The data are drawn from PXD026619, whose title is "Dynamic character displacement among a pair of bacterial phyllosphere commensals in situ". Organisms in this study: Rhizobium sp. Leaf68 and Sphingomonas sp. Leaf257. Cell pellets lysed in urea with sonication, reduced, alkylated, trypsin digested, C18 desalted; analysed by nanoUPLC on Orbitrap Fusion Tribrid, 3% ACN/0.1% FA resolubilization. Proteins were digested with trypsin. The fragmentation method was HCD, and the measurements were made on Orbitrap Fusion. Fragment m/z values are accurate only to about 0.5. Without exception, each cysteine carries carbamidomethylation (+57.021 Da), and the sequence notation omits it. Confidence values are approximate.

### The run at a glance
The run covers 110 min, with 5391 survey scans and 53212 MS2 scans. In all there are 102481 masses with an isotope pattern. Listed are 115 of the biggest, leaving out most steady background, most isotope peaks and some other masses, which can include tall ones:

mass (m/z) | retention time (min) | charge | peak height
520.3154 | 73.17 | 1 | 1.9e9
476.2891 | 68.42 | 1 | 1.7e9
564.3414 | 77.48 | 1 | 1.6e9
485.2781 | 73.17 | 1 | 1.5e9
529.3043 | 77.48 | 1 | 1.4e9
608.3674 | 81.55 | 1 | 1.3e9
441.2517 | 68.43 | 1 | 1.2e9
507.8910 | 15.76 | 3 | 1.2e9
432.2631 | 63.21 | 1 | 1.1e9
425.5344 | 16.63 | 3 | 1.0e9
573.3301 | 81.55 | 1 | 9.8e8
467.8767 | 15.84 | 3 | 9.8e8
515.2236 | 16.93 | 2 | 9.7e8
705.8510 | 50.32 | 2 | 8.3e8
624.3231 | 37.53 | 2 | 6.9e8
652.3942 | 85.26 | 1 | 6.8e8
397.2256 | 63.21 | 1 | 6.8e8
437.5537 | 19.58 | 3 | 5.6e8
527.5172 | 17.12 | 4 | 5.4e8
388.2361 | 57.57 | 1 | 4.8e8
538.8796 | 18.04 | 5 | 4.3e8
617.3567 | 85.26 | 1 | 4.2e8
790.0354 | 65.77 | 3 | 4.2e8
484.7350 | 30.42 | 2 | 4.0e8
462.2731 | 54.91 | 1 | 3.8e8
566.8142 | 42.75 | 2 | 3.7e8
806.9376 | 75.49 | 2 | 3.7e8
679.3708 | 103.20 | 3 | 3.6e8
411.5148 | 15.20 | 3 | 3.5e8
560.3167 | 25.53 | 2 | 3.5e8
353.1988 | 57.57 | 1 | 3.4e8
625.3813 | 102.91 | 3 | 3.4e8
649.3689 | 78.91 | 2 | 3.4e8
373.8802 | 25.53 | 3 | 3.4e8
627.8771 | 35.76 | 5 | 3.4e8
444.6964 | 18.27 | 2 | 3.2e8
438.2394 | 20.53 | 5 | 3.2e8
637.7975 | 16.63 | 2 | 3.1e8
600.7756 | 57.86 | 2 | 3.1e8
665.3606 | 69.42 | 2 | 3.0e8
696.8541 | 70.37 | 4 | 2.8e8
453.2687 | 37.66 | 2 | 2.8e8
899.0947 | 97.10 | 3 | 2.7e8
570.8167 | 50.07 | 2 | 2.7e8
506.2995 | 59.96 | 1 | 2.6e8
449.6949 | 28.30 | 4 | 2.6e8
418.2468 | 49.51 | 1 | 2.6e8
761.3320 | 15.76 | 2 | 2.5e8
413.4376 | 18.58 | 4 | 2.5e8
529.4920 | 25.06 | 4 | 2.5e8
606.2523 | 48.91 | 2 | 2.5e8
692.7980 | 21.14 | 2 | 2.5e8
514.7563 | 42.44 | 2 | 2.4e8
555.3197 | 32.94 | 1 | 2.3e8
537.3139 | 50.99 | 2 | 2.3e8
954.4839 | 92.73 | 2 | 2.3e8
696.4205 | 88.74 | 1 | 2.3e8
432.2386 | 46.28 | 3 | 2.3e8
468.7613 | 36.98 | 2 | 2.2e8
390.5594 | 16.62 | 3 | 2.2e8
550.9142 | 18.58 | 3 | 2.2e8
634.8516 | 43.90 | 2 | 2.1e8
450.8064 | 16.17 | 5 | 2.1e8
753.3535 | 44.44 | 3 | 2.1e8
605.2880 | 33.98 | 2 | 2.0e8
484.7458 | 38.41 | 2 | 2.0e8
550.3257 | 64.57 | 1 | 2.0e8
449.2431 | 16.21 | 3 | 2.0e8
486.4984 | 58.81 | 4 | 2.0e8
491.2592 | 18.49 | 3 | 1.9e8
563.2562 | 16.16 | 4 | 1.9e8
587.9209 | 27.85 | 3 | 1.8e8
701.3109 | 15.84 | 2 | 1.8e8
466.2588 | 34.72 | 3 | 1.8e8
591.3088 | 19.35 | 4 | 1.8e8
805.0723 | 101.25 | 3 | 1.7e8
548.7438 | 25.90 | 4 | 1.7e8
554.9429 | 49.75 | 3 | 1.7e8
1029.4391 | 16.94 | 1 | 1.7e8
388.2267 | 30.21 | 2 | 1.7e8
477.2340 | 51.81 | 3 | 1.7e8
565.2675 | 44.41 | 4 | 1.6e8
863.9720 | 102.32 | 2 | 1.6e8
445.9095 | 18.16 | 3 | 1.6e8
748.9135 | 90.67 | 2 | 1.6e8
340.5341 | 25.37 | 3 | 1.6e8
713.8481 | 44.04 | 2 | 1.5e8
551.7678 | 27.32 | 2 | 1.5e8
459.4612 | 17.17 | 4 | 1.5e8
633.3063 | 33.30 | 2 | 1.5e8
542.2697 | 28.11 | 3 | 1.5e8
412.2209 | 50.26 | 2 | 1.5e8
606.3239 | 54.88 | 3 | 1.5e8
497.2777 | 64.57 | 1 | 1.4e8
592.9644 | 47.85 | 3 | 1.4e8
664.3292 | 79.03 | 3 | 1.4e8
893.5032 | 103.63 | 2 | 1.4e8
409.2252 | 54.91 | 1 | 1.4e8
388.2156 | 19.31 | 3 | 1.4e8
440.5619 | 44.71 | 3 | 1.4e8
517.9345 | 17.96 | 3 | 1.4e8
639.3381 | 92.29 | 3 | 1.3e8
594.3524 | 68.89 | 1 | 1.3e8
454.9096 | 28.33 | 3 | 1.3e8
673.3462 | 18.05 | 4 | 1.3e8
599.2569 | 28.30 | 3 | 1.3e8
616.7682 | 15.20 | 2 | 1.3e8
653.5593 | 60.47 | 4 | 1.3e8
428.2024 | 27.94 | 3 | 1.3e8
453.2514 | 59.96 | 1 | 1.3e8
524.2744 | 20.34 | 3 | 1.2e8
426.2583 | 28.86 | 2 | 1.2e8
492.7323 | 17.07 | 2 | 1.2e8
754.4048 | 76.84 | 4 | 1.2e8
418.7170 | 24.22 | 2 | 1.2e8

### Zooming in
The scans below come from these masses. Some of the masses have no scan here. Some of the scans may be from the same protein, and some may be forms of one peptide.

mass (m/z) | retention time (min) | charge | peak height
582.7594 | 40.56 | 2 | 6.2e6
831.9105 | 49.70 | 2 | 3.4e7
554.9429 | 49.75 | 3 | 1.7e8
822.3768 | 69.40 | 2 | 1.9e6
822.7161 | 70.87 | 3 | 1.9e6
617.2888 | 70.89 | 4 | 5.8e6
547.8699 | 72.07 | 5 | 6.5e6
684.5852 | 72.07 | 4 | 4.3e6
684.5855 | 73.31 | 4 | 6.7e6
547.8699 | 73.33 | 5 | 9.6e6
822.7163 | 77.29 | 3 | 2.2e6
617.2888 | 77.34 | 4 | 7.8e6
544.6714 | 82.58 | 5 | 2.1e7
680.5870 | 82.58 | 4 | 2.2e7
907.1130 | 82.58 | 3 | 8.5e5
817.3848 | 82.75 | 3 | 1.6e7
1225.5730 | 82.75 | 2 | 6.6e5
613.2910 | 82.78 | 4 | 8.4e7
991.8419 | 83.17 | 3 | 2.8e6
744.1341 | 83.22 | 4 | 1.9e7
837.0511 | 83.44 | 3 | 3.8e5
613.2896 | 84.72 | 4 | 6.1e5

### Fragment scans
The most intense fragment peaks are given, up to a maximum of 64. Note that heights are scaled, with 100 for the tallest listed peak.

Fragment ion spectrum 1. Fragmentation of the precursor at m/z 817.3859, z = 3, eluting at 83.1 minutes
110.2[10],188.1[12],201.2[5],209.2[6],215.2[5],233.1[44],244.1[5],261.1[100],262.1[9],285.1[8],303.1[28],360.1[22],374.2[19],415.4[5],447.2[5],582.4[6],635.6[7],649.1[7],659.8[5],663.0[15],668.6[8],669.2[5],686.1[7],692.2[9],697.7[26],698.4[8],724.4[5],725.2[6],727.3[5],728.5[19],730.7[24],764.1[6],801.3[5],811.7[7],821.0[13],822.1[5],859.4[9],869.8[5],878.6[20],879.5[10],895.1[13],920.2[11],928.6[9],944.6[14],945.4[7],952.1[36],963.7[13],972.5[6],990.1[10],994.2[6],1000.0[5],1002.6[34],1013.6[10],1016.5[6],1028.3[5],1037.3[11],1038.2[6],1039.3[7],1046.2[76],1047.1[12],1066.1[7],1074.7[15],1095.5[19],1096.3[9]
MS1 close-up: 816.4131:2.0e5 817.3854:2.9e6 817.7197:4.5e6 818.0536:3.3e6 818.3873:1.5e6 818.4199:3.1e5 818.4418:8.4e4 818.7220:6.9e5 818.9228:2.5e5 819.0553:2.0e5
Labelled peaks:
  303.1 y2 +HF
  374.2 y3 +A
  928.6 y9
  659.8 y12++ +SFR
  728.5 y13++ +H
  764.1 y14++ +A
  821.0 y15++ +N
  878.6 y16++ +D
  952.1 y17++ +F
  1002.6 y18++ +T
  1046.2 y19++ +S
  697.7 y19+++
  1095.5 y20++ +V
  730.7 y20+++
  261.1 b2 +ME
  360.1 b3 +V
  447.2 b4 +S
  1074.7 b20++
  285.1 y2-H2O
  233.1 a2
  110.2 imm H
Best match: MEVSTFDNAHSFRPMAGVVAHF, confident
Source protein: a variant or close relative of Opacity protein (NS319_16645, A0A147HSQ1, Sphingomonas sanguinis)

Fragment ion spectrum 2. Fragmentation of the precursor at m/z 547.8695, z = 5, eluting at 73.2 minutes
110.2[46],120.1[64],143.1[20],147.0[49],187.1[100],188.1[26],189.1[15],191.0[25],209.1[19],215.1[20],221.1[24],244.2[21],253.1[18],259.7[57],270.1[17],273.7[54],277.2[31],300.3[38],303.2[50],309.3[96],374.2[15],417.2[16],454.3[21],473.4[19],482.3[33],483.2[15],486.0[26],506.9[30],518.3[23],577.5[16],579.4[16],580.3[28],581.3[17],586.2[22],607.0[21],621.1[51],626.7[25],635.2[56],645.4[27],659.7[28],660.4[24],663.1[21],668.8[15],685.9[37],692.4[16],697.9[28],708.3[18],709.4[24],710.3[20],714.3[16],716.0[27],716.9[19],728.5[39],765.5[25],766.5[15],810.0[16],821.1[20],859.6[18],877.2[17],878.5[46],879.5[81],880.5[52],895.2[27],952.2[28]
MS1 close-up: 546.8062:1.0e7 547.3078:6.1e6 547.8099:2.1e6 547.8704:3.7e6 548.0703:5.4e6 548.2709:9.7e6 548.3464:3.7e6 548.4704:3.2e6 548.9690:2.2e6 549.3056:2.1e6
Against scan 1, the neutral mass is about 285.18 Da heavier. Recurring here: that scan's y2, y3, y12++, y13++, y15++, y16++, y17++ and y19+++. Moved by the same mass: that scan's b3 to 645.4 (b5 here).
Labelled peaks:
  303.2 y2 +HF
  374.2 y3 +A
  473.4 y4 +V
  659.7 y12++
  728.5 y13++ +H
  821.1 y15++ +NA
  878.5 y16++ +D
  586.2 y16+++
  952.2 y17++ +F
  635.2 y17+++
  697.9 y19+++ +ST
  270.1 b2 +LR
  417.2 b3 +M(+15.99)
  209.1 b3++
  273.7 b4++ +E
  645.4 b5 +V
  709.4 b12++
  253.1 b2-NH3
  714.3 b6-H2O
  110.2 imm H
  120.1 imm F
Best match: LRM(+15.99)EVSTFDNAHSFRPMAGVVAHF, confident
Source protein: a variant or close relative of Opacity protein (NS319_16645, A0A147HSQ1, Sphingomonas sanguinis)

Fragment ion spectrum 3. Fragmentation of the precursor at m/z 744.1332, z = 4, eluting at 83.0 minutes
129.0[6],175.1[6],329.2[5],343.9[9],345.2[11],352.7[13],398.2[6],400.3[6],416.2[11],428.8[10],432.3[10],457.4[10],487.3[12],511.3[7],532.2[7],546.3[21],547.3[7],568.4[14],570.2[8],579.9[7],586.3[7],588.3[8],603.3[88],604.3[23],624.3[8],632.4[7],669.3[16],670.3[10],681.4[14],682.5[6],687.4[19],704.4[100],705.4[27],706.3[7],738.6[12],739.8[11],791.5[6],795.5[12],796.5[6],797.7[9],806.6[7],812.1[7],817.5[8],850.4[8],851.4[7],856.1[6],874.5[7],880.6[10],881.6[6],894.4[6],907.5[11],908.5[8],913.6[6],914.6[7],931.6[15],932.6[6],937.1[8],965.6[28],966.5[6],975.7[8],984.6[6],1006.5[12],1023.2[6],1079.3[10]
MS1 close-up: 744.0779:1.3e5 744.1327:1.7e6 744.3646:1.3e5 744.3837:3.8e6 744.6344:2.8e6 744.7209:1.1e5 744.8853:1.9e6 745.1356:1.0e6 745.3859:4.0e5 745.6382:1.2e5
Labelled peaks:
  175.1 y1 +R
  345.2 y3 +GL
  432.3 y4 +S
  546.3 y5 +N
  603.3 y6 +G
  704.4 y7 +T
  352.7 y7++
  817.5 y8 +L
  874.5 y9 +G
  931.6 y10 +G
  806.6 y17++
  856.1 y18++ +V
  984.6 y21++ +GAE
  416.2 b3 +DYH
  487.3 b4 +A
  588.3 b5 +T
  687.4 b6 +V
  850.4 b7 +Y
  907.5 b8 +G
  1006.5 b9 +V
  880.6 b17++
  937.1 b18++ +I
  965.6 b19++ +G
  1079.3 b22++ +LGG
  586.3 y6-NH3
  913.6 y10-H2O
  797.7 y17-H2O++
  398.2 b3-H2O
  570.2 b5-H2O
  669.3 b6-H2O
  739.8 precursor-H2O++++
  547.3 y5 isotope
  604.3 y6 isotope
  705.4 y7 isotope
  932.6 y10 isotope
Best match: DYHATVYGVGAEVGPKDIGLGGLTGNSGLR, confident
Source protein: a variant or close relative of Opacity protein (NS319_16645, A0A147HSQ1, Sphingomonas sanguinis)

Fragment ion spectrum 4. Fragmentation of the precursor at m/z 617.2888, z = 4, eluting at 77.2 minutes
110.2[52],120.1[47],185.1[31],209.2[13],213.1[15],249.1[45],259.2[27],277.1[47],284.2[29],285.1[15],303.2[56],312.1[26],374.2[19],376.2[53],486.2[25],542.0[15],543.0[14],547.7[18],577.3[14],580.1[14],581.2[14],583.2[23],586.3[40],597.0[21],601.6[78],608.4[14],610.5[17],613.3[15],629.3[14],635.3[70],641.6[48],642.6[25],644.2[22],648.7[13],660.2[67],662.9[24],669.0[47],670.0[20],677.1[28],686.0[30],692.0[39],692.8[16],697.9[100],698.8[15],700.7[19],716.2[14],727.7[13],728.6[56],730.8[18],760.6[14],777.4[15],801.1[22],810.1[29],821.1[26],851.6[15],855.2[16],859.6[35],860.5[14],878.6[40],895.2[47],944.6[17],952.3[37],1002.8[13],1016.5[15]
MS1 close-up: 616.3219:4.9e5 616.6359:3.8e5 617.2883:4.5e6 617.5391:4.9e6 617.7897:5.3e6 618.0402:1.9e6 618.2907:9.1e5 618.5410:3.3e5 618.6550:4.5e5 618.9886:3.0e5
Against scan 1, this peptide measures about 15.99 Da heavier. Recurring here: that scan's y12++, y13++, y15++, y16++, y17++, y18++, y19+++ and y20+++. Moved by the same mass: scan 1's b2 to 277.1, b3 to 376.2.
Labelled peaks:
  303.2 y2 +HF
  374.2 y3 +A
  629.3 y6 +GVV
  660.2 y12++
  728.6 y13++ +H
  486.2 y13+++
  821.1 y15++ +NA
  547.7 y15+++
  878.6 y16++ +D
  586.3 y16+++
  952.3 y17++ +F
  635.3 y17+++
  1002.8 y18++ +T
  669.0 y18+++
  697.9 y19+++ +S
  730.8 y20+++ +V
  277.1 b2 +M(+15.99)E
  376.2 b3 +V
  692.0 b12++
  259.2 b2-H2O
  249.1 a2
  110.2 imm H
  120.1 imm F
Best match: M(+15.99)EVSTFDNAHSFRPMAGVVAHF, confident
Source protein: a variant or close relative of Opacity protein (NS319_16645, A0A147HSQ1, Sphingomonas sanguinis)

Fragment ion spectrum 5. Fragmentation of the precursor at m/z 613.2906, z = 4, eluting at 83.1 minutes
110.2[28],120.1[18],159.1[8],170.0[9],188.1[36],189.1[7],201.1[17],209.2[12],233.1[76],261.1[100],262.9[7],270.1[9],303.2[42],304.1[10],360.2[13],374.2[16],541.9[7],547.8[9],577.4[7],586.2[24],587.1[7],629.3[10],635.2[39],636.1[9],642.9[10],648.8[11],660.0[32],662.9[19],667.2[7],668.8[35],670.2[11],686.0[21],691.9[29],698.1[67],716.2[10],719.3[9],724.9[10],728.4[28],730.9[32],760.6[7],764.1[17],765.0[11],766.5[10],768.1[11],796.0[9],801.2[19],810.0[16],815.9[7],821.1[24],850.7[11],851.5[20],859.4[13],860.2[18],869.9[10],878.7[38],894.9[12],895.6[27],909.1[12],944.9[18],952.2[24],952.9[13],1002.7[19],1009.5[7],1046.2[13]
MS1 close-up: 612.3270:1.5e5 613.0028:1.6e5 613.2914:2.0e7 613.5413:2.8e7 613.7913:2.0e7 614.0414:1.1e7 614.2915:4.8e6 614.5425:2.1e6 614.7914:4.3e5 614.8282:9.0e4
The same neutral mass as scan 1, in a different charge state and at about the same time. The peaks in common include scan 1's y14++, y15++, y16++, y17++, y18++, y19++, y19+++ and y20+++.
Labelled peaks:
  303.2 y2 +HF
  374.2 y3 +A
  188.1 y3++
  629.3 y6 +GVV
  660.0 y12++
  728.4 y13++ +H
  764.1 y14++ +A
  821.1 y15++ +N
  547.8 y15+++
  878.7 y16++ +D
  586.2 y16+++
  952.2 y17++ +F
  635.2 y17+++
  1002.7 y18++ +T
  668.8 y18+++
  1046.2 y19++ +S
  698.1 y19+++
  730.9 y20+++ +V
  261.1 b2 +ME
  360.2 b3 +V
  233.1 a2
  667.2 a6
  110.2 imm H
  120.1 imm F
Best match: MEVSTFDNAHSFRPMAGVVAHF, confident
Source protein: a variant or close relative of Opacity protein (NS319_16645, A0A147HSQ1, Sphingomonas sanguinis)

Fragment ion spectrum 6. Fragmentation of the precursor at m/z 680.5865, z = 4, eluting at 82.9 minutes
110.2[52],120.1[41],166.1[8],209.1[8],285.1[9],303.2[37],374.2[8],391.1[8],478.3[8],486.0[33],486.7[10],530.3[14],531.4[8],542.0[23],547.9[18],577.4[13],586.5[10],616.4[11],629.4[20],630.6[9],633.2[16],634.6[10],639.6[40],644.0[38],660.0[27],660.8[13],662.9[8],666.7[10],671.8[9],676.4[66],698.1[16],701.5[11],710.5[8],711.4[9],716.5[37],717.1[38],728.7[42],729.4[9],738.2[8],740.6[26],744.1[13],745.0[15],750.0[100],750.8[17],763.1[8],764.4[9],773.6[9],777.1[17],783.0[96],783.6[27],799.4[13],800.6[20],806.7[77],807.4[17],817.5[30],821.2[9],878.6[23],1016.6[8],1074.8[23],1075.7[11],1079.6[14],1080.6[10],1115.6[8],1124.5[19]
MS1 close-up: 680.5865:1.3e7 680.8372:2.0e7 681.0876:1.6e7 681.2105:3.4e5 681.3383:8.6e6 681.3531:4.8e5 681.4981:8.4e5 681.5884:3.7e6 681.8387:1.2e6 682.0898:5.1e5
Against scan 2, this peptide measures about 15.99 Da lighter. Shared peaks include that scan's y2, y3, y12++, y13++, y15++ and y16++. Moved by the same mass, divided by the ion's charge: scan 2's b12++ to 701.5.
Labelled peaks:
  166.1 y1 +F
  303.2 y2 +H
  374.2 y3 +A
  616.4 y11++
  660.0 y12++ +S
  728.7 y13++ +H
  486.0 y13+++
  764.4 y14++ +A
  821.2 y15++ +N
  547.9 y15+++
  878.6 y16++ +D
  530.3 b4
  716.5 b6 +VS
  817.5 b7 +T
  1079.6 b9 +FD
  701.5 b12++ +NAH
  745.0 b13++ +S
  1074.8 b19++
  717.1 b19+++
  750.0 b20+++ +V
  783.0 b21+++ +V
  806.7 b22+++ +A
  285.1 y2-H2O
  799.4 b7-H2O
  629.4 y6 or b5
  676.4 precursor-H2O++++
  110.2 imm H
  120.1 imm F
  1080.6 b9 isotope
Best match: LRMEVSTFDNAHSFRPMAGVVAHF, confident
Source protein: a variant or close relative of Opacity protein (NS319_16645, A0A147HSQ1, Sphingomonas sanguinis)

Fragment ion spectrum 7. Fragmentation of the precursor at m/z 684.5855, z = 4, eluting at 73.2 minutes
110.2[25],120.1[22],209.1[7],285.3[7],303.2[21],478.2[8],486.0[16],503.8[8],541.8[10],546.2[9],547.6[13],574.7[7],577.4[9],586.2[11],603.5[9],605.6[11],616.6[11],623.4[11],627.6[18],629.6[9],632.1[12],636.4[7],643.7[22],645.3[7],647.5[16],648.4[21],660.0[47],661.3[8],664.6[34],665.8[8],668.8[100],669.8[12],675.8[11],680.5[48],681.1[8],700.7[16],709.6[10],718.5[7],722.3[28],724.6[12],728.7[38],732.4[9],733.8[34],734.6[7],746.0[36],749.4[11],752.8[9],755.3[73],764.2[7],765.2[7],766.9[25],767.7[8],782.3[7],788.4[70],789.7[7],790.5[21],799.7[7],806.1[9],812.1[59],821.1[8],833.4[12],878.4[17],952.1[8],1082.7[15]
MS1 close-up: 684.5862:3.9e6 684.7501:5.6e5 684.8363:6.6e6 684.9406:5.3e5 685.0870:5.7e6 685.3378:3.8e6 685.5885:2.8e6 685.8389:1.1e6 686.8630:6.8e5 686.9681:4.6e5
Same neutral mass as scan 2, in a different charge state and at about the same time. Shared peaks include scan 2's b12++, y2, y12++, y13++, y15++, y16++, y16+++ and y17++.
Labelled peaks:
  303.2 y2 +HF
  616.6 y11++
  660.0 y12++ +S
  728.7 y13++ +H
  486.0 y13+++
  764.2 y14++ +A
  821.1 y15++ +N
  878.4 y16++ +D
  586.2 y16+++
  952.1 y17++ +F
  668.8 y18+++ +T
  209.1 b3++ +LRM(+15.99)
  546.2 b4 +E
  645.3 b5 +V
  732.4 b6 +S
  833.4 b7 +T
  605.6 b10++ +FDN
  709.6 b12++ +AH
  752.8 b13++ +S
  603.5 b15+++ +FR
  1082.7 b19++
  722.3 b19+++
  755.3 b20+++ +V
  788.4 b21+++ +V
  285.3 y2-H2O
  812.1 b22+++ or y15-H2O++
  680.5 precursor-H2O++++
  110.2 imm H
  120.1 imm F
Best match: LRM(+15.99)EVSTFDNAHSFRPMAGVVAHF, confident
Source protein: a variant or close relative of Opacity protein (NS319_16645, A0A147HSQ1, Sphingomonas sanguinis)

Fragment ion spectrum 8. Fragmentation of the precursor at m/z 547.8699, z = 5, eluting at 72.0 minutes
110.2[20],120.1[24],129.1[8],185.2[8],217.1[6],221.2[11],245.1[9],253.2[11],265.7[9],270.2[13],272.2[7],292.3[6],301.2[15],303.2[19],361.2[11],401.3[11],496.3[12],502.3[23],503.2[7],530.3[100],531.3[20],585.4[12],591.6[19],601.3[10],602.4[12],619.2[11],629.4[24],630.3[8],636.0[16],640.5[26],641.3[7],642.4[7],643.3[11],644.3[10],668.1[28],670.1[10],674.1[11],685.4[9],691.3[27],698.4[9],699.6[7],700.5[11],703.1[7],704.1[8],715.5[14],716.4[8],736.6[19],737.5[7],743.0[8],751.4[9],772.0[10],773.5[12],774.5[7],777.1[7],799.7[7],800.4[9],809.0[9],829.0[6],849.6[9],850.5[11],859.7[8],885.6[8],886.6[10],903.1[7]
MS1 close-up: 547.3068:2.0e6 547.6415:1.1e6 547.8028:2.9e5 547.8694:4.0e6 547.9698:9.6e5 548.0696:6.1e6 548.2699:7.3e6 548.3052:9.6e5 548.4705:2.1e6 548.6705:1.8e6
Relative to scan 6, this peptide measures about 16.00 Da heavier. The peaks in common include scan 6's b4 and y2. Moved by the same mass, divided by the ion's charge: scan 6's y12++ to 668.1, y13++ to 736.6, y14++ to 772.0, y15++ to 829.0, y16++ to 886.6.
Labelled peaks:
  303.2 y2 +HF
  700.5 y7
  668.1 y12++
  736.6 y13++ +H
  772.0 y14++ +A
  829.0 y15++ +N
  886.6 y16++ +D
  270.2 b2 +LR
  401.3 b3 +M
  530.3 b4 +E
  265.7 b4++
  253.2 b2-NH3
  698.4 b6-H2O
  800.4 b7-NH3
  502.3 a4
  601.3 a5
  629.4 y6 or b5
  110.2 imm H
  120.1 imm F
  531.3 b4 isotope
Best match: LRMEVSTFDNAHSFRPM(+15.99)AGVVAHF, confident
Source protein: a variant or close relative of Opacity protein (NS319_16645, A0A147HSQ1, Sphingomonas sanguinis)

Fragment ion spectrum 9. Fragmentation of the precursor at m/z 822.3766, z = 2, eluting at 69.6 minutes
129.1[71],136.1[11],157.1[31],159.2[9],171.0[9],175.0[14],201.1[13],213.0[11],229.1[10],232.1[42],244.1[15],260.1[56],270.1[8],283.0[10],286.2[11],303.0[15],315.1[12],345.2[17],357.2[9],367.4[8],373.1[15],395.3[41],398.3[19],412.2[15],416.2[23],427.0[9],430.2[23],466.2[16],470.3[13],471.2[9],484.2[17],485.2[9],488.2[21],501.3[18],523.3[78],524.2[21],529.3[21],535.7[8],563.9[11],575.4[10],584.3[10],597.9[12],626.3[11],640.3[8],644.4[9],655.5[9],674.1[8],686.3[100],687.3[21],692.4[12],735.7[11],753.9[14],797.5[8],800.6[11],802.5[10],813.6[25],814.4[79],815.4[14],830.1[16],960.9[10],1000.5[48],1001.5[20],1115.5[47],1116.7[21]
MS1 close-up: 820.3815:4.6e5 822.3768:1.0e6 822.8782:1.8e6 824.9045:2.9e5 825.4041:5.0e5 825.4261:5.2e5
Labelled peaks:
  175.0 y1 +R
  232.1 y2 +G
  395.3 y3 +Y
  466.2 y4 +A
  523.3 y5 +G
  686.3 y6 +Y
  814.4 y7 +Q
  1000.5 y8 +W
  1115.5 y9 +D
  157.1 b2 +GV
  244.1 b3 +S
  416.2 b5 +GD
  529.3 b6 +I
  644.4 b7 +D
  398.3 b5-H2O
  626.3 b7-H2O
  129.1 a2
  501.3 a6
  813.6 precursor-H2O++
  136.1 imm Y
  159.2 imm W
  524.2 y5 isotope
  687.3 y6 isotope
  815.4 y7 isotope
  1001.5 y8 isotope
  1116.7 y9 isotope
Best match: GVSGDIDWQYGAYGR, confident
Source protein: a variant or close relative of Opacity protein (NS319_16645, A0A147HSQ1, Sphingomonas sanguinis)

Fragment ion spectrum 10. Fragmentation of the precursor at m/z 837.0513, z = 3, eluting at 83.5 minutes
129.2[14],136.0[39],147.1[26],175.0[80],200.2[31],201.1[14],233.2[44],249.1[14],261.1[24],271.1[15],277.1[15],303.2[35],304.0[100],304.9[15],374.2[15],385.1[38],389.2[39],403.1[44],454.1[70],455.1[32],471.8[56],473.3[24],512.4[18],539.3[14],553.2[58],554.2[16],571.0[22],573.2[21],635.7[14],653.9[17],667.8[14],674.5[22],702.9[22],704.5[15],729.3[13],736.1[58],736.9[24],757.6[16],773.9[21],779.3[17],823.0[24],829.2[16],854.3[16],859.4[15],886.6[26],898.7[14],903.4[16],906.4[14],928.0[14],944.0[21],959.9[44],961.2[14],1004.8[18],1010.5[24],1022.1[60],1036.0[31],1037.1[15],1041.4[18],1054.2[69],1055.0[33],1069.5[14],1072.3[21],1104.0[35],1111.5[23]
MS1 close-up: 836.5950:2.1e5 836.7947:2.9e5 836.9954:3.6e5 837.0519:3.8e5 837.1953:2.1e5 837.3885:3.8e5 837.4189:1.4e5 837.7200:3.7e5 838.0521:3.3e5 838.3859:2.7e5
Compared with scan 2, this peptide measures about 226.18 Da lighter. Recurring here: scan 2's y2, y3 and y4.
Labelled peaks:
  303.2 y2 +HF
  374.2 y3 +A
  473.3 y4 +V
  667.8 y12++
  829.2 y15++ +NAH
  553.2 y15+++
  886.6 y16++ +D
  959.9 y17++ +F
  1054.2 y19++ +ST
  779.3 y21+++ +EV
  175.0 b1 +(+43.01)-M
  304.0 b2 +E
  403.1 b3 +V
  385.1 b3-H2O
  573.2 b5-H2O
  823.0 b14-H2O++
  147.1 a1
  736.1 y20+++ or y13++
  1104.0 b20++ or y20++
Best match: (+43.01)-MEVSTFDNAHSFRPM(+15.99)AGVVAHF, probable
Source protein: a variant or close relative of Opacity protein (NS319_16645, A0A147HSQ1, Sphingomonas sanguinis)

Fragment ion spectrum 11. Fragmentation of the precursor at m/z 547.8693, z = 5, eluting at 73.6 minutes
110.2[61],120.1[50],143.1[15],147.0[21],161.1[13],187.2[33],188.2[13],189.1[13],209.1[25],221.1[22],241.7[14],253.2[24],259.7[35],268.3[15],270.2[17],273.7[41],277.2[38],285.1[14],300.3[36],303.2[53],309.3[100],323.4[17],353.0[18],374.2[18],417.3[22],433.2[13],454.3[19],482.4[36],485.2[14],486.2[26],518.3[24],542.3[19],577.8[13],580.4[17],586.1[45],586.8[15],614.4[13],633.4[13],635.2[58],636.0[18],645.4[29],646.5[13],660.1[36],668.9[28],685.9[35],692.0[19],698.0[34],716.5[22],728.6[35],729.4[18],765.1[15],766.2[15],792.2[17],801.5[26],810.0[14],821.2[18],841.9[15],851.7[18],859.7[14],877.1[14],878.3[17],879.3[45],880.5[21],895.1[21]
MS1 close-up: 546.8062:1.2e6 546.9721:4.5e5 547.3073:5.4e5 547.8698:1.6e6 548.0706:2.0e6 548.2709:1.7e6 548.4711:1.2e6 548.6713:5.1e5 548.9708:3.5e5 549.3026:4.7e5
Same precursor as scan 2 and at about the same time. The peaks in common include that scan's y2, y3, y12++, y13++, y15++, y16+++, y17+++ and y19+++.
Labelled peaks:
  303.2 y2 +HF
  374.2 y3 +A
  660.1 y12++
  728.6 y13++ +H
  486.2 y13+++
  821.2 y15++ +NA
  586.1 y16+++ +D
  635.2 y17+++ +F
  668.9 y18+++ +T
  698.0 y19+++ +S
  270.2 b2 +LR
  417.3 b3 +M(+15.99)
  209.1 b3++
  273.7 b4++ +E
  645.4 b5 +V
  323.4 b5++
  285.1 y2-H2O
  253.2 b2-NH3
  110.2 imm H
  120.1 imm F
  646.5 b5 isotope
Best match: LRM(+15.99)EVSTFDNAHSFRPMAGVVAHF, confident
Source protein: a variant or close relative of Opacity protein (NS319_16645, A0A147HSQ1, Sphingomonas sanguinis)

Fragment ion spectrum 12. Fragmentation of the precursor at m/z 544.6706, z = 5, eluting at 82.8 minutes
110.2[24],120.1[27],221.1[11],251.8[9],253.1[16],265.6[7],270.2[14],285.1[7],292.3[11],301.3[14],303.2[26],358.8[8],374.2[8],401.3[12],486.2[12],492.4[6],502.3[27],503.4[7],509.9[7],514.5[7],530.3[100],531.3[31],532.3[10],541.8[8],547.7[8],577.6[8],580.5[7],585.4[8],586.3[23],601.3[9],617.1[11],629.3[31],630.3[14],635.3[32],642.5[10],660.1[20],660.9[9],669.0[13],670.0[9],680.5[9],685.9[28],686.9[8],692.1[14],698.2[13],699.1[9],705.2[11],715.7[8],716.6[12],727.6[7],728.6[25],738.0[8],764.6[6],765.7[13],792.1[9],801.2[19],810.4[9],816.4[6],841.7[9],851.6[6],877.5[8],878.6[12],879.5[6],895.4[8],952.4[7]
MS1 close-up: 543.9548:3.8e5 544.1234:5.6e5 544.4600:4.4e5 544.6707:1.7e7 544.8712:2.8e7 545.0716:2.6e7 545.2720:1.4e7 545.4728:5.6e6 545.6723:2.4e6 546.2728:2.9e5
Same neutral mass as scan 6, at another charge and at about the same time. Recurring here: scan 6's b4, y2, y3, y12++, y13++, y13+++, y15+++ and y16++.
Labelled peaks:
  303.2 y2 +HF
  374.2 y3 +A
  660.1 y12++
  728.6 y13++ +H
  486.2 y13+++
  509.9 y14+++ +A
  547.7 y15+++ +N
  878.6 y16++ +D
  586.3 y16+++
  635.3 y17+++ +F
  270.2 b2 +LR
  401.3 b3 +M
  530.3 b4 +E
  265.6 b4++
  358.8 b6++ +VS
  285.1 y2-H2O
  502.3 a4
  601.3 a5
  629.3 y6 or b5
  110.2 imm H
  120.1 imm F
  531.3 b4 isotope
Best match: LRMEVSTFDNAHSFRPMAGVVAHF, confident
Source protein: a variant or close relative of Opacity protein (NS319_16645, A0A147HSQ1, Sphingomonas sanguinis)

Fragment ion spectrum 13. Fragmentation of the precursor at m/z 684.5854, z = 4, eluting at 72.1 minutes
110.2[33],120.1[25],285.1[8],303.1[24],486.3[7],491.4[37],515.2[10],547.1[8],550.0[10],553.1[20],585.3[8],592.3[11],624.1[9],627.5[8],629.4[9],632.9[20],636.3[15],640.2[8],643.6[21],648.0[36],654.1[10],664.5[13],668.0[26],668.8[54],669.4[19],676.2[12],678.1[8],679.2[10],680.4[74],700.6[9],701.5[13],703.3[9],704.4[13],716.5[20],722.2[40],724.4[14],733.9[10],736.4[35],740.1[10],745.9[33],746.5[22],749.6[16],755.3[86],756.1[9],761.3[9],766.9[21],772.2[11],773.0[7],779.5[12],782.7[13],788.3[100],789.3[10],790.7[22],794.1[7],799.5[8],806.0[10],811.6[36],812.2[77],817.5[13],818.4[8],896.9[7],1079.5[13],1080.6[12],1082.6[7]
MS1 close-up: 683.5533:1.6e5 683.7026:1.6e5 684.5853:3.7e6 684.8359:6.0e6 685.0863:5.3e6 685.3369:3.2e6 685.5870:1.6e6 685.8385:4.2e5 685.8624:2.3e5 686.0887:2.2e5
Same precursor as scan 7. A modification may sit on another residue here, which would move the fragments between the two sites. Recurring here: scan 7's b19+++, b20+++, b21+++ and y2.
Labelled peaks:
  303.1 y2 +HF
  668.0 y12++
  491.4 y13+++ +H
  772.2 y14++ +A
  515.2 y14+++
  553.1 y15+++ +N
  716.5 b6
  817.5 b7 +T
  1079.5 b9 +FD
  632.9 b11++ +NA
  701.5 b12++ +H
  896.9 b15++ +SFR
  722.2 b19+++
  755.3 b20+++ +V
  788.3 b21+++ +V
  812.2 b22+++ +A
  285.1 y2-H2O
  799.5 b7-H2O
  629.4 y6 or b5
  703.3 y19+++ or b18+++
  736.4 y13++ or y20+++
  680.4 precursor-H2O++++
  110.2 imm H
  120.1 imm F
Best match: LRMEVSTFDNAHSFRPM(+15.99)AGVVAHF, confident
Source protein: a variant or close relative of Opacity protein (NS319_16645, A0A147HSQ1, Sphingomonas sanguinis)

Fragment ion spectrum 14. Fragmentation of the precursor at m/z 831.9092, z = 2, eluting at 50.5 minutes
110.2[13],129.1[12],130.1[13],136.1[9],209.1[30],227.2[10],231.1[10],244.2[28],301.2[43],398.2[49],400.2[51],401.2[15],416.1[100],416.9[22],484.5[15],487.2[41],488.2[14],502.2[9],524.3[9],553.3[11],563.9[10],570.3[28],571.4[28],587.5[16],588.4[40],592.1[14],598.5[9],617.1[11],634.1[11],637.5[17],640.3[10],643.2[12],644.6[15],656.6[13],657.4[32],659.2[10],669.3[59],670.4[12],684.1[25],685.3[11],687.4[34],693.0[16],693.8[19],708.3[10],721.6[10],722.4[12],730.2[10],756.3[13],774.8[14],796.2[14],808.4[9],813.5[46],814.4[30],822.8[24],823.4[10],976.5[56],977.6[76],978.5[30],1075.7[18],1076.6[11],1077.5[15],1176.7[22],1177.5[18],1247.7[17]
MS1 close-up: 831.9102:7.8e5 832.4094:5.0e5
Compared with scan 3, the neutral mass is about 1310.70 Da lighter. The peaks in common include scan 3's b3, b4, b5 and b6.
Labelled peaks:
  244.2 y2 +PK
  301.2 y3 +G
  400.2 y4 +V
  657.4 y7 +GAE
  813.5 y9 +GV
  976.5 y10 +Y
  1075.7 y11 +V
  1176.7 y12 +T
  1247.7 y13 +A
  693.0 y14++ +H
  416.1 b3 +DYH
  487.2 b4 +A
  588.4 b5 +T
  687.4 b6 +V
  129.1 y1-H2O
  130.1 y1-NH3
  398.2 b3-H2O
  570.3 b5-H2O
  669.3 b6-H2O
  822.8 precursor-H2O++
  110.2 imm H
  136.1 imm Y
  401.2 y4 isotope
  488.2 b4 isotope
  670.4 b6-H2O isotope
  814.4 y9 isotope
  1076.6 y11 isotope
  1177.5 y12 isotope
Best match: DYHATVYGVGAEVGPK, confident
Source protein: a variant or close relative of Opacity protein (NS319_16645, A0A147HSQ1, Sphingomonas sanguinis)

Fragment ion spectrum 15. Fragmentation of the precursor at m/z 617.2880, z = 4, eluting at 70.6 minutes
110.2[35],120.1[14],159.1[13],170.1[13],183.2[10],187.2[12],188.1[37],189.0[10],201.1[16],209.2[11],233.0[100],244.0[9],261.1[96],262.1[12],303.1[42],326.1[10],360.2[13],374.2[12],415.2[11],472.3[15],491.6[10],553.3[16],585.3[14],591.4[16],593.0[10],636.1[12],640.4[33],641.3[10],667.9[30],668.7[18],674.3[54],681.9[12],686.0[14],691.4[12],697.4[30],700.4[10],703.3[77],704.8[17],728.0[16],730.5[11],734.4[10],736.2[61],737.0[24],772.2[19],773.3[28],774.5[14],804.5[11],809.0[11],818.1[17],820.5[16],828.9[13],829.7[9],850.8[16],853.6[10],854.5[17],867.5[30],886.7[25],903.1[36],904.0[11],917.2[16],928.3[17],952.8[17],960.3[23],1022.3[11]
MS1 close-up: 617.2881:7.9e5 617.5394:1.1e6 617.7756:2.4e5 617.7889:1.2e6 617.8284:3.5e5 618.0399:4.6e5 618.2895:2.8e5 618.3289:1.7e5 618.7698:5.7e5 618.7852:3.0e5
Compared with scan 1, the neutral mass is about 15.99 Da heavier. The peaks in common include scan 1's b2, b3, y2 and y3. Moved by the same mass, divided by the ion's charge: that scan's y12++ to 667.9, y14++ to 772.2, y15++ to 828.9, y16++ to 886.7, y17++ to 960.3.
Labelled peaks:
  303.1 y2 +HF
  374.2 y3 +A
  700.4 y7
  667.9 y12++
  772.2 y14++ +AH
  828.9 y15++ +N
  886.7 y16++ +D
  960.3 y17++ +F
  640.4 y17+++
  674.3 y18+++ +T
  703.3 y19+++ +S
  261.1 b2 +ME
  360.2 b3 +V
  233.0 a2
  736.2 y20+++ or y13++
  110.2 imm H
  120.1 imm F
Best match: MEVSTFDNAHSFRPM(+15.99)AGVVAHF, confident
Source protein: a variant or close relative of Opacity protein (NS319_16645, A0A147HSQ1, Sphingomonas sanguinis)

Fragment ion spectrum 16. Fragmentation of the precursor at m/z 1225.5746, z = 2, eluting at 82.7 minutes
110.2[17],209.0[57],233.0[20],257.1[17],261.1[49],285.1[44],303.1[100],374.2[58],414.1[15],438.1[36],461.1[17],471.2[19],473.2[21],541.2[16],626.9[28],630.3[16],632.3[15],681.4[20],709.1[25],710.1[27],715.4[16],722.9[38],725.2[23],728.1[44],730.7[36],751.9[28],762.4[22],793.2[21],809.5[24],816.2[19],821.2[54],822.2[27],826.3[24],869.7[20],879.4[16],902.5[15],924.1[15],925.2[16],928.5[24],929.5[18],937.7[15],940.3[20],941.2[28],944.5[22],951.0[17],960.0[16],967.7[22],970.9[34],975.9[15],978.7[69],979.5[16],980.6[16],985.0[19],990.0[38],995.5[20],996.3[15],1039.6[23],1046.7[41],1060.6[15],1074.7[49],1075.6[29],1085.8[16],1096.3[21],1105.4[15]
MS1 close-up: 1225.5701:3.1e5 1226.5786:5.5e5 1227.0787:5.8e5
Same neutral mass as scan 1, in a different charge state and at about the same time. Recurring here: that scan's b2, b20++, y2, y3, y9 and y15++.
Labelled peaks:
  303.1 y2 +HF
  374.2 y3 +A
  473.2 y4 +V
  928.5 y9
  821.2 y15++
  261.1 b2 +ME
  995.5 b9
  1074.7 b20++
  285.1 y2-H2O
  233.0 a2
  110.2 imm H
  929.5 y9 isotope
Best match: MEVSTFDNAHSFRPMAGVVAHF, probable
Source protein: a variant or close relative of Opacity protein (NS319_16645, A0A147HSQ1, Sphingomonas sanguinis)

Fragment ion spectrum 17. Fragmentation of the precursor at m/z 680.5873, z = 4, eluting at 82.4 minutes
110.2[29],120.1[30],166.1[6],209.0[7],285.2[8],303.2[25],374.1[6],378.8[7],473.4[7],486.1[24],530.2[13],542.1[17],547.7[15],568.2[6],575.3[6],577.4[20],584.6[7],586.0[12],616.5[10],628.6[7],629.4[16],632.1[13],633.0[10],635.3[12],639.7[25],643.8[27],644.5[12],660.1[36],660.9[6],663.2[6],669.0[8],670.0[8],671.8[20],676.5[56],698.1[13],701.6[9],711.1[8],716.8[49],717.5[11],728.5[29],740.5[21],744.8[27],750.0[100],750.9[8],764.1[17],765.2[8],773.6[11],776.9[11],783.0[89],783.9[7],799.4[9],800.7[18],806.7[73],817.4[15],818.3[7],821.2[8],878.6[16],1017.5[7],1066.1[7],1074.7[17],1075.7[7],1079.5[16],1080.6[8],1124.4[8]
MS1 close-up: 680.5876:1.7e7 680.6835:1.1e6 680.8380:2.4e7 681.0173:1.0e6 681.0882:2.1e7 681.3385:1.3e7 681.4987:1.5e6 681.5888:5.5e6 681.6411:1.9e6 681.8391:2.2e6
The same precursor as scan 6 and at about the same time. Shared peaks include scan 6's y11++, y12++, y13++, y13+++, y14++, y15++, y15+++ and y16++.
Labelled peaks:
  166.1 y1 +F
  303.2 y2 +H
  374.1 y3 +A
  473.4 y4 +V
  616.5 y11++
  660.1 y12++ +S
  728.5 y13++ +H
  486.1 y13+++
  764.1 y14++ +A
  821.2 y15++ +N
  547.7 y15+++
  878.6 y16++ +D
  635.3 y17+++ +F
  530.2 b4
  817.4 b7 +VST
  1079.5 b9 +FD
  701.6 b12++ +NAH
  744.8 b13++ +S
  1074.7 b19++
  716.8 b19+++
  1124.4 b20++ +V
  750.0 b20+++
  783.0 b21+++ +V
  806.7 b22+++ +A
  285.2 y2-H2O
  799.4 b7-H2O
  629.4 y6 or b5
  676.5 precursor-H2O++++
  110.2 imm H
  120.1 imm F
  1080.6 b9 isotope
Best match: LRMEVSTFDNAHSFRPMAGVVAHF, confident
Source protein: a variant or close relative of Opacity protein (NS319_16645, A0A147HSQ1, Sphingomonas sanguinis)

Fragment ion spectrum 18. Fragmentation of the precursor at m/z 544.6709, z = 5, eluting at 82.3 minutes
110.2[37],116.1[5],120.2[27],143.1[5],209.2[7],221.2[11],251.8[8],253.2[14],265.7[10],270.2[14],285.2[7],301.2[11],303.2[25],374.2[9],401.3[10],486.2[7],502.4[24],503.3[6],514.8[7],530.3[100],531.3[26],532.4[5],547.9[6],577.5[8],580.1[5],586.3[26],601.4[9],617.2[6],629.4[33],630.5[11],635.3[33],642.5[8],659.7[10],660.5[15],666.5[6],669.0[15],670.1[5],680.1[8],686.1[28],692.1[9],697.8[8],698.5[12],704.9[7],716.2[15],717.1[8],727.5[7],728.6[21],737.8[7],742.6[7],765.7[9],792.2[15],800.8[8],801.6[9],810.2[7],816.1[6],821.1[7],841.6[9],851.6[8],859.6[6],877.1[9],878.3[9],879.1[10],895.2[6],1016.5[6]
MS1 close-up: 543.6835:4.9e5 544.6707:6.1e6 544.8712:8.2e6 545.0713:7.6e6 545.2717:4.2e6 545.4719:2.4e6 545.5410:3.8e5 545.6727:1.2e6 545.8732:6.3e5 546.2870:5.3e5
Same neutral mass as scan 6, at another charge. Shared peaks include that scan's b4, y2, y3, y13++ and y15++.
Labelled peaks:
  303.2 y2 +HF
  374.2 y3 +A
  728.6 y13++
  821.1 y15++ +NA
  586.3 y16+++ +D
  635.3 y17+++ +F
  669.0 y18+++ +T
  270.2 b2 +LR
  401.3 b3 +M
  530.3 b4 +E
  265.7 b4++
  285.2 y2-H2O
  253.2 b2-NH3
  601.4 a5
  629.4 y6 or b5
  697.8 y19+++ or b18+++
  110.2 imm H
  120.2 imm F
  531.3 b4 isotope
Best match: LRMEVSTFDNAHSFRPMAGVVAHF, confident
Source protein: a variant or close relative of Opacity protein (NS319_16645, A0A147HSQ1, Sphingomonas sanguinis)

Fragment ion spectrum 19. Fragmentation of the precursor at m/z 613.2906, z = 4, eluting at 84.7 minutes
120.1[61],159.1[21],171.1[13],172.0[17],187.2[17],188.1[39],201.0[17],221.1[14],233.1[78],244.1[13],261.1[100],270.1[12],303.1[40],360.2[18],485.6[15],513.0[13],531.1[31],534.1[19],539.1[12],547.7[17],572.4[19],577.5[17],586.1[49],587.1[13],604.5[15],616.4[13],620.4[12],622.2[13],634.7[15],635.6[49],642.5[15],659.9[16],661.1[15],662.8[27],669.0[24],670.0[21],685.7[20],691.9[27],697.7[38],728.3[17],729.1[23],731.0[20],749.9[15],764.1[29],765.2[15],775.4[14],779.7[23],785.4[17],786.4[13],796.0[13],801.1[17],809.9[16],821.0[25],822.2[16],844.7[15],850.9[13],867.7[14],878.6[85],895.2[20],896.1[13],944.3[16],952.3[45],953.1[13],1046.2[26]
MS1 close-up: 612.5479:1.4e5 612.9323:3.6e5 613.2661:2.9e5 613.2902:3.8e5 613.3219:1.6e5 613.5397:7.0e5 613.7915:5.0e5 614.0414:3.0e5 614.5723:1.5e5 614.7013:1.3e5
Same precursor as scan 5, but 2 min later. Shared peaks include scan 5's y15++, y16++, y16+++, y17++, y18+++, y19++, y19+++ and y20+++.
Labelled peaks:
  303.1 y2 +HF
  188.1 y3++ +A
  572.4 y5 +VV
  616.4 y11++
  659.9 y12++ +S
  728.3 y13++ +H
  764.1 y14++ +A
  821.0 y15++ +N
  878.6 y16++ +D
  586.1 y16+++
  952.3 y17++ +F
  669.0 y18+++ +T
  1046.2 y19++ +S
  697.7 y19+++
  731.0 y20+++ +V
  261.1 b2 +ME
  360.2 b3 +V
  233.1 a2
  120.1 imm F
Best match: MEVSTFDNAHSFRPMAGVVAHF, confident
Source protein: a variant or close relative of Opacity protein (NS319_16645, A0A147HSQ1, Sphingomonas sanguinis)

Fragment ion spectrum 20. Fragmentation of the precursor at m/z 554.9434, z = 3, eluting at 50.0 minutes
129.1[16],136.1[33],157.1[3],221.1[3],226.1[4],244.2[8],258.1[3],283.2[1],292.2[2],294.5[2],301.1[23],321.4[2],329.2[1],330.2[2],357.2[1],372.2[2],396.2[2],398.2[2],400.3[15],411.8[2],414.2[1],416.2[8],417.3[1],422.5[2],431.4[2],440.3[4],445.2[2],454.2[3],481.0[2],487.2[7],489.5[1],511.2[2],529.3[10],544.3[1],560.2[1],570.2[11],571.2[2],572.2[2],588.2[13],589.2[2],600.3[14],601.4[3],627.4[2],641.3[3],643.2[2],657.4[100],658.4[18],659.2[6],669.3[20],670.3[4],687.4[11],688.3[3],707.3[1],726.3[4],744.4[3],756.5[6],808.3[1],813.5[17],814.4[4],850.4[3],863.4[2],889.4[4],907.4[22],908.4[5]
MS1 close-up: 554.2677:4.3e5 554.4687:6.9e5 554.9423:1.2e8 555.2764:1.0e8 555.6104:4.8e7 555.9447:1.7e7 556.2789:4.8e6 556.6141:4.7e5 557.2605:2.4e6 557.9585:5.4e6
The same neutral mass as scan 14, at another charge and at about the same time. The peaks in common include scan 14's b4, b5, b6, y2, y3, y4, y7 and y9.
Labelled peaks:
  244.2 y2 +PK
  301.1 y3 +G
  400.3 y4 +V
  529.3 y5 +E
  600.3 y6 +A
  657.4 y7 +G
  756.5 y8 +V
  813.5 y9 +G
  416.2 b3 +DYH
  487.2 b4 +A
  588.2 b5 +T
  687.4 b6 +V
  850.4 b7 +Y
  907.4 b8 +G
  454.2 b8++
  129.1 y1-H2O
  226.1 y2-H2O
  570.2 b5-H2O
  669.3 b6-H2O
  889.4 b8-H2O
  136.1 imm Y
  417.3 b3 isotope
  571.2 b5-H2O isotope
  589.2 b5 isotope
  601.4 y6 isotope
  658.4 y7 isotope
  670.3 b6-H2O isotope
  688.3 b6 isotope
  814.4 y9 isotope
  908.4 b8 isotope
Best match: DYHATVYGVGAEVGPK, confident
Source protein: a variant or close relative of Opacity protein (NS319_16645, A0A147HSQ1, Sphingomonas sanguinis)

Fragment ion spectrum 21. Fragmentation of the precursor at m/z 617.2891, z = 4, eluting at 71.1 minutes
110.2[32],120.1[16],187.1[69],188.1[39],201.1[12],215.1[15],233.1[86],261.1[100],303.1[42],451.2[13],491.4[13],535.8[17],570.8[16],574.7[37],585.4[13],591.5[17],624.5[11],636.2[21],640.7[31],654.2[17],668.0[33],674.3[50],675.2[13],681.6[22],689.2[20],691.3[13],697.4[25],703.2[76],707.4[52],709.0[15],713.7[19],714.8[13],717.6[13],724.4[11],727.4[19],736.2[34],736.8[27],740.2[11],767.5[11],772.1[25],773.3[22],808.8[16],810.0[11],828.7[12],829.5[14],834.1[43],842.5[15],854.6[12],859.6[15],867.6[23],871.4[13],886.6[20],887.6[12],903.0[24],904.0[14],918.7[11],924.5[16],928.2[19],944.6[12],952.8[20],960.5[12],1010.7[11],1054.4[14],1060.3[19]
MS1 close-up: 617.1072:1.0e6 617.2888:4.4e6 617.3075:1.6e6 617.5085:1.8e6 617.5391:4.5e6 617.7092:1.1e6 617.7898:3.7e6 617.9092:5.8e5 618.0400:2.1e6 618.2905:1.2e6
Same precursor as scan 15 and at about the same time. Shared peaks include scan 15's b2, y2, y12++, y14++, y16++, y17+++, y18+++ and y19+++.
Labelled peaks:
  303.1 y2 +HF
  944.6 y9
  624.5 y11++ +FR
  668.0 y12++ +S
  736.8 y13++ +H
  772.1 y14++ +A
  886.6 y16++ +DN
  591.5 y16+++
  640.7 y17+++ +F
  1010.7 y18++ +T
  674.3 y18+++
  1054.4 y19++ +S
  703.2 y19+++
  261.1 b2 +ME
  924.5 b8
  233.1 a2
  110.2 imm H
  120.1 imm F
Best match: MEVSTFDNAHSFRPM(+15.99)AGVVAHF, confident
Source protein: a variant or close relative of Opacity protein (NS319_16645, A0A147HSQ1, Sphingomonas sanguinis)

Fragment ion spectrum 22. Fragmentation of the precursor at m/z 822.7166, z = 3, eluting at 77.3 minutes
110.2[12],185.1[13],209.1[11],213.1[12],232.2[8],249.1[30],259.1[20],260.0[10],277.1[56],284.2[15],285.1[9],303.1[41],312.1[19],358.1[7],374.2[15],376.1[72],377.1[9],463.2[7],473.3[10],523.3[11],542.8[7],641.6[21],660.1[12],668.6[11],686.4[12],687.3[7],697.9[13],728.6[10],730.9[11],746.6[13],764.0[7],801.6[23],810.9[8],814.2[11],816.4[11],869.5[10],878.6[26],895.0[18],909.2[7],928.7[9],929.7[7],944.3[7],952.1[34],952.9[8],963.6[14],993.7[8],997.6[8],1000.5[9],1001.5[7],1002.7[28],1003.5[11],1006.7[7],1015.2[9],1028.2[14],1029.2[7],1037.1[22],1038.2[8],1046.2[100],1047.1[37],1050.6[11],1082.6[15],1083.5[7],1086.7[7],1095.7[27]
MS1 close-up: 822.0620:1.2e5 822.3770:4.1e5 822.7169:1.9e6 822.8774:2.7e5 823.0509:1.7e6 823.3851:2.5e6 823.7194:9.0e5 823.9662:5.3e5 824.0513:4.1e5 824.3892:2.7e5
The same neutral mass as scan 4, in a different charge state and at about the same time. Shared peaks include that scan's y3, y12++, y13++, y16++, y17++, y18++, y19+++ and y20+++.
Labelled peaks:
  303.1 y2 +HF
  374.2 y3 +A
  473.3 y4 +V
  542.8 y10++
  660.1 y12++ +SF
  728.6 y13++ +H
  764.0 y14++ +A
  878.6 y16++ +DN
  952.1 y17++ +F
  1002.7 y18++ +T
  1046.2 y19++ +S
  697.9 y19+++
  1095.7 y20++ +V
  730.9 y20+++
  277.1 b2 +M(+15.99)E
  376.1 b3 +V
  463.2 b4 +S
  232.2 b4++
  997.6 b18++
  1082.6 b20++ +VA
  869.5 y16-H2O++
  1037.1 y19-H2O++
  1086.7 y20-H2O++
  259.1 b2-H2O
  358.1 b3-H2O
  249.1 a2
  110.2 imm H
  377.1 b3 isotope
Best match: M(+15.99)EVSTFDNAHSFRPMAGVVAHF, confident
Source protein: a variant or close relative of Opacity protein (NS319_16645, A0A147HSQ1, Sphingomonas sanguinis)

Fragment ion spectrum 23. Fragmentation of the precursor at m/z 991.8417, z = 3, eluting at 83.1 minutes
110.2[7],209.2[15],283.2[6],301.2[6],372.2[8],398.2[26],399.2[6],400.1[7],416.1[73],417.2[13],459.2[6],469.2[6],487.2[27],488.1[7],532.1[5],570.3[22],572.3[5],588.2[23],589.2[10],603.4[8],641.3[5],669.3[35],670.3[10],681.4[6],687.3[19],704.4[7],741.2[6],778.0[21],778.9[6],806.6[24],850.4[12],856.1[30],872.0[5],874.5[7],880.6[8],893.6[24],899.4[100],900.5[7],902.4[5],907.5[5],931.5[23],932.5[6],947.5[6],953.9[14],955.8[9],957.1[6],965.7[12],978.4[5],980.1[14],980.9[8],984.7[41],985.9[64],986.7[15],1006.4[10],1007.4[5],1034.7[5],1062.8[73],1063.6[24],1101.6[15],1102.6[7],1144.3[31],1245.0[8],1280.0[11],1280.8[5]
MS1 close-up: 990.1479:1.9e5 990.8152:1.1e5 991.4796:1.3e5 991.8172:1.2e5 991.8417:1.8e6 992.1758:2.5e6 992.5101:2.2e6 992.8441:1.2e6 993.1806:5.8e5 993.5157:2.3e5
The same neutral mass as scan 3, in a different charge state and at about the same time. Shared peaks include scan 3's b19++, y6, y7, y9, y10, y17++, y18++ and y21++.
Labelled peaks:
  603.4 y6
  704.4 y7 +T
  874.5 y9 +GL
  931.5 y10 +G
  1101.6 y12 +GL
  778.0 y16++
  806.6 y17++ +G
  856.1 y18++ +V
  984.7 y21++ +GAE
  1062.8 y23++ +GV
  1144.3 y24++ +Y
  1280.0 y27++ +ATV
  899.4 y28+++ +H
  416.1 b3 +DYH
  487.2 b4 +A
  588.2 b5 +T
  687.3 b6 +V
  850.4 b7 +Y
  907.5 b8 +G
  1006.4 b9 +V
  880.6 b17++
  965.7 b19++ +IG
  398.2 b3-H2O
  469.2 b4-H2O
  570.3 b5-H2O
  669.3 b6-H2O
  459.2 a4
  985.9 precursor-H2O+++
  110.2 imm H
  399.2 b3-H2O isotope
  417.2 b3 isotope
  488.1 b4 isotope
  589.2 b5 isotope
  670.3 b6-H2O isotope
  932.5 y10 isotope
  1007.4 b9 isotope
  1102.6 y12 isotope
Best match: DYHATVYGVGAEVGPKDIGLGGLTGNSGLR, confident
Source protein: a variant or close relative of Opacity protein (NS319_16645, A0A147HSQ1, Sphingomonas sanguinis)

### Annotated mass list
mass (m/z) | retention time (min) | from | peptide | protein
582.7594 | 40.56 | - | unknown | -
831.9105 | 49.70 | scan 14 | DYHATVYGVGAEVGPK | a variant or close relative of Opacity protein (A0A147HSQ1)
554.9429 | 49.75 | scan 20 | DYHATVYGVGAEVGPK | a variant or close relative of Opacity protein (A0A147HSQ1)
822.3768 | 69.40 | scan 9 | GVSGDIDWQYGAYGR | a variant or close relative of Opacity protein (A0A147HSQ1)
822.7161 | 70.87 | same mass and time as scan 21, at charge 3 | MEVSTFDNAHSFRPM(+15.99)AGVVAHF | a variant or close relative of Opacity protein (A0A147HSQ1)
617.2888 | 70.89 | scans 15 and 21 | MEVSTFDNAHSFRPM(+15.99)AGVVAHF | a variant or close relative of Opacity protein (A0A147HSQ1)
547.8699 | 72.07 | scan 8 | LRMEVSTFDNAHSFRPM(+15.99)AGVVAHF | a variant or close relative of Opacity protein (A0A147HSQ1)
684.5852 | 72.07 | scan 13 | LRMEVSTFDNAHSFRPM(+15.99)AGVVAHF | a variant or close relative of Opacity protein (A0A147HSQ1)
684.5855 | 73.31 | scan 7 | LRM(+15.99)EVSTFDNAHSFRPMAGVVAHF | a variant or close relative of Opacity protein (A0A147HSQ1)
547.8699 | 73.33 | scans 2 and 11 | LRM(+15.99)EVSTFDNAHSFRPMAGVVAHF | a variant or close relative of Opacity protein (A0A147HSQ1)
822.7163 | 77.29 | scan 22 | M(+15.99)EVSTFDNAHSFRPMAGVVAHF | a variant or close relative of Opacity protein (A0A147HSQ1)
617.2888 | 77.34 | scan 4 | M(+15.99)EVSTFDNAHSFRPMAGVVAHF | a variant or close relative of Opacity protein (A0A147HSQ1)
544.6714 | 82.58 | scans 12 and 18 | LRMEVSTFDNAHSFRPMAGVVAHF | a variant or close relative of Opacity protein (A0A147HSQ1)
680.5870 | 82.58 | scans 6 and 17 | LRMEVSTFDNAHSFRPMAGVVAHF | a variant or close relative of Opacity protein (A0A147HSQ1)
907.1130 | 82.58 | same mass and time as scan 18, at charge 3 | LRMEVSTFDNAHSFRPMAGVVAHF | a variant or close relative of Opacity protein (A0A147HSQ1)
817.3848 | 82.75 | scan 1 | MEVSTFDNAHSFRPMAGVVAHF | a variant or close relative of Opacity protein (A0A147HSQ1)
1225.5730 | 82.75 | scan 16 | MEVSTFDNAHSFRPMAGVVAHF | a variant or close relative of Opacity protein (A0A147HSQ1)
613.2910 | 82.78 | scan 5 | MEVSTFDNAHSFRPMAGVVAHF | a variant or close relative of Opacity protein (A0A147HSQ1)
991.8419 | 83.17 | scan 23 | DYHATVYGVGAEVGPKDIGLGGLTGNSGLR | a variant or close relative of Opacity protein (A0A147HSQ1)
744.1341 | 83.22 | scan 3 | DYHATVYGVGAEVGPKDIGLGGLTGNSGLR | a variant or close relative of Opacity protein (A0A147HSQ1)
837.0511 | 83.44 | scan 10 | (+43.01)-MEVSTFDNAHSFRPM(+15.99)AGVVAHF | a variant or close relative of Opacity protein (A0A147HSQ1)
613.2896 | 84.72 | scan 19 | MEVSTFDNAHSFRPMAGVVAHF | a variant or close relative of Opacity protein (A0A147HSQ1)

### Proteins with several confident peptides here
- Scans 1, 2, 3, 4, 5, 6, 7, 8, 9, 10, 11, 12, 13, 14, 15, 16, 17, 18, 19, 20, 21, 22 and 23: 5 peptides of Opacity protein (NS319_16645, A0A147HSQ1, Sphingomonas sanguinis) or of its close relatives.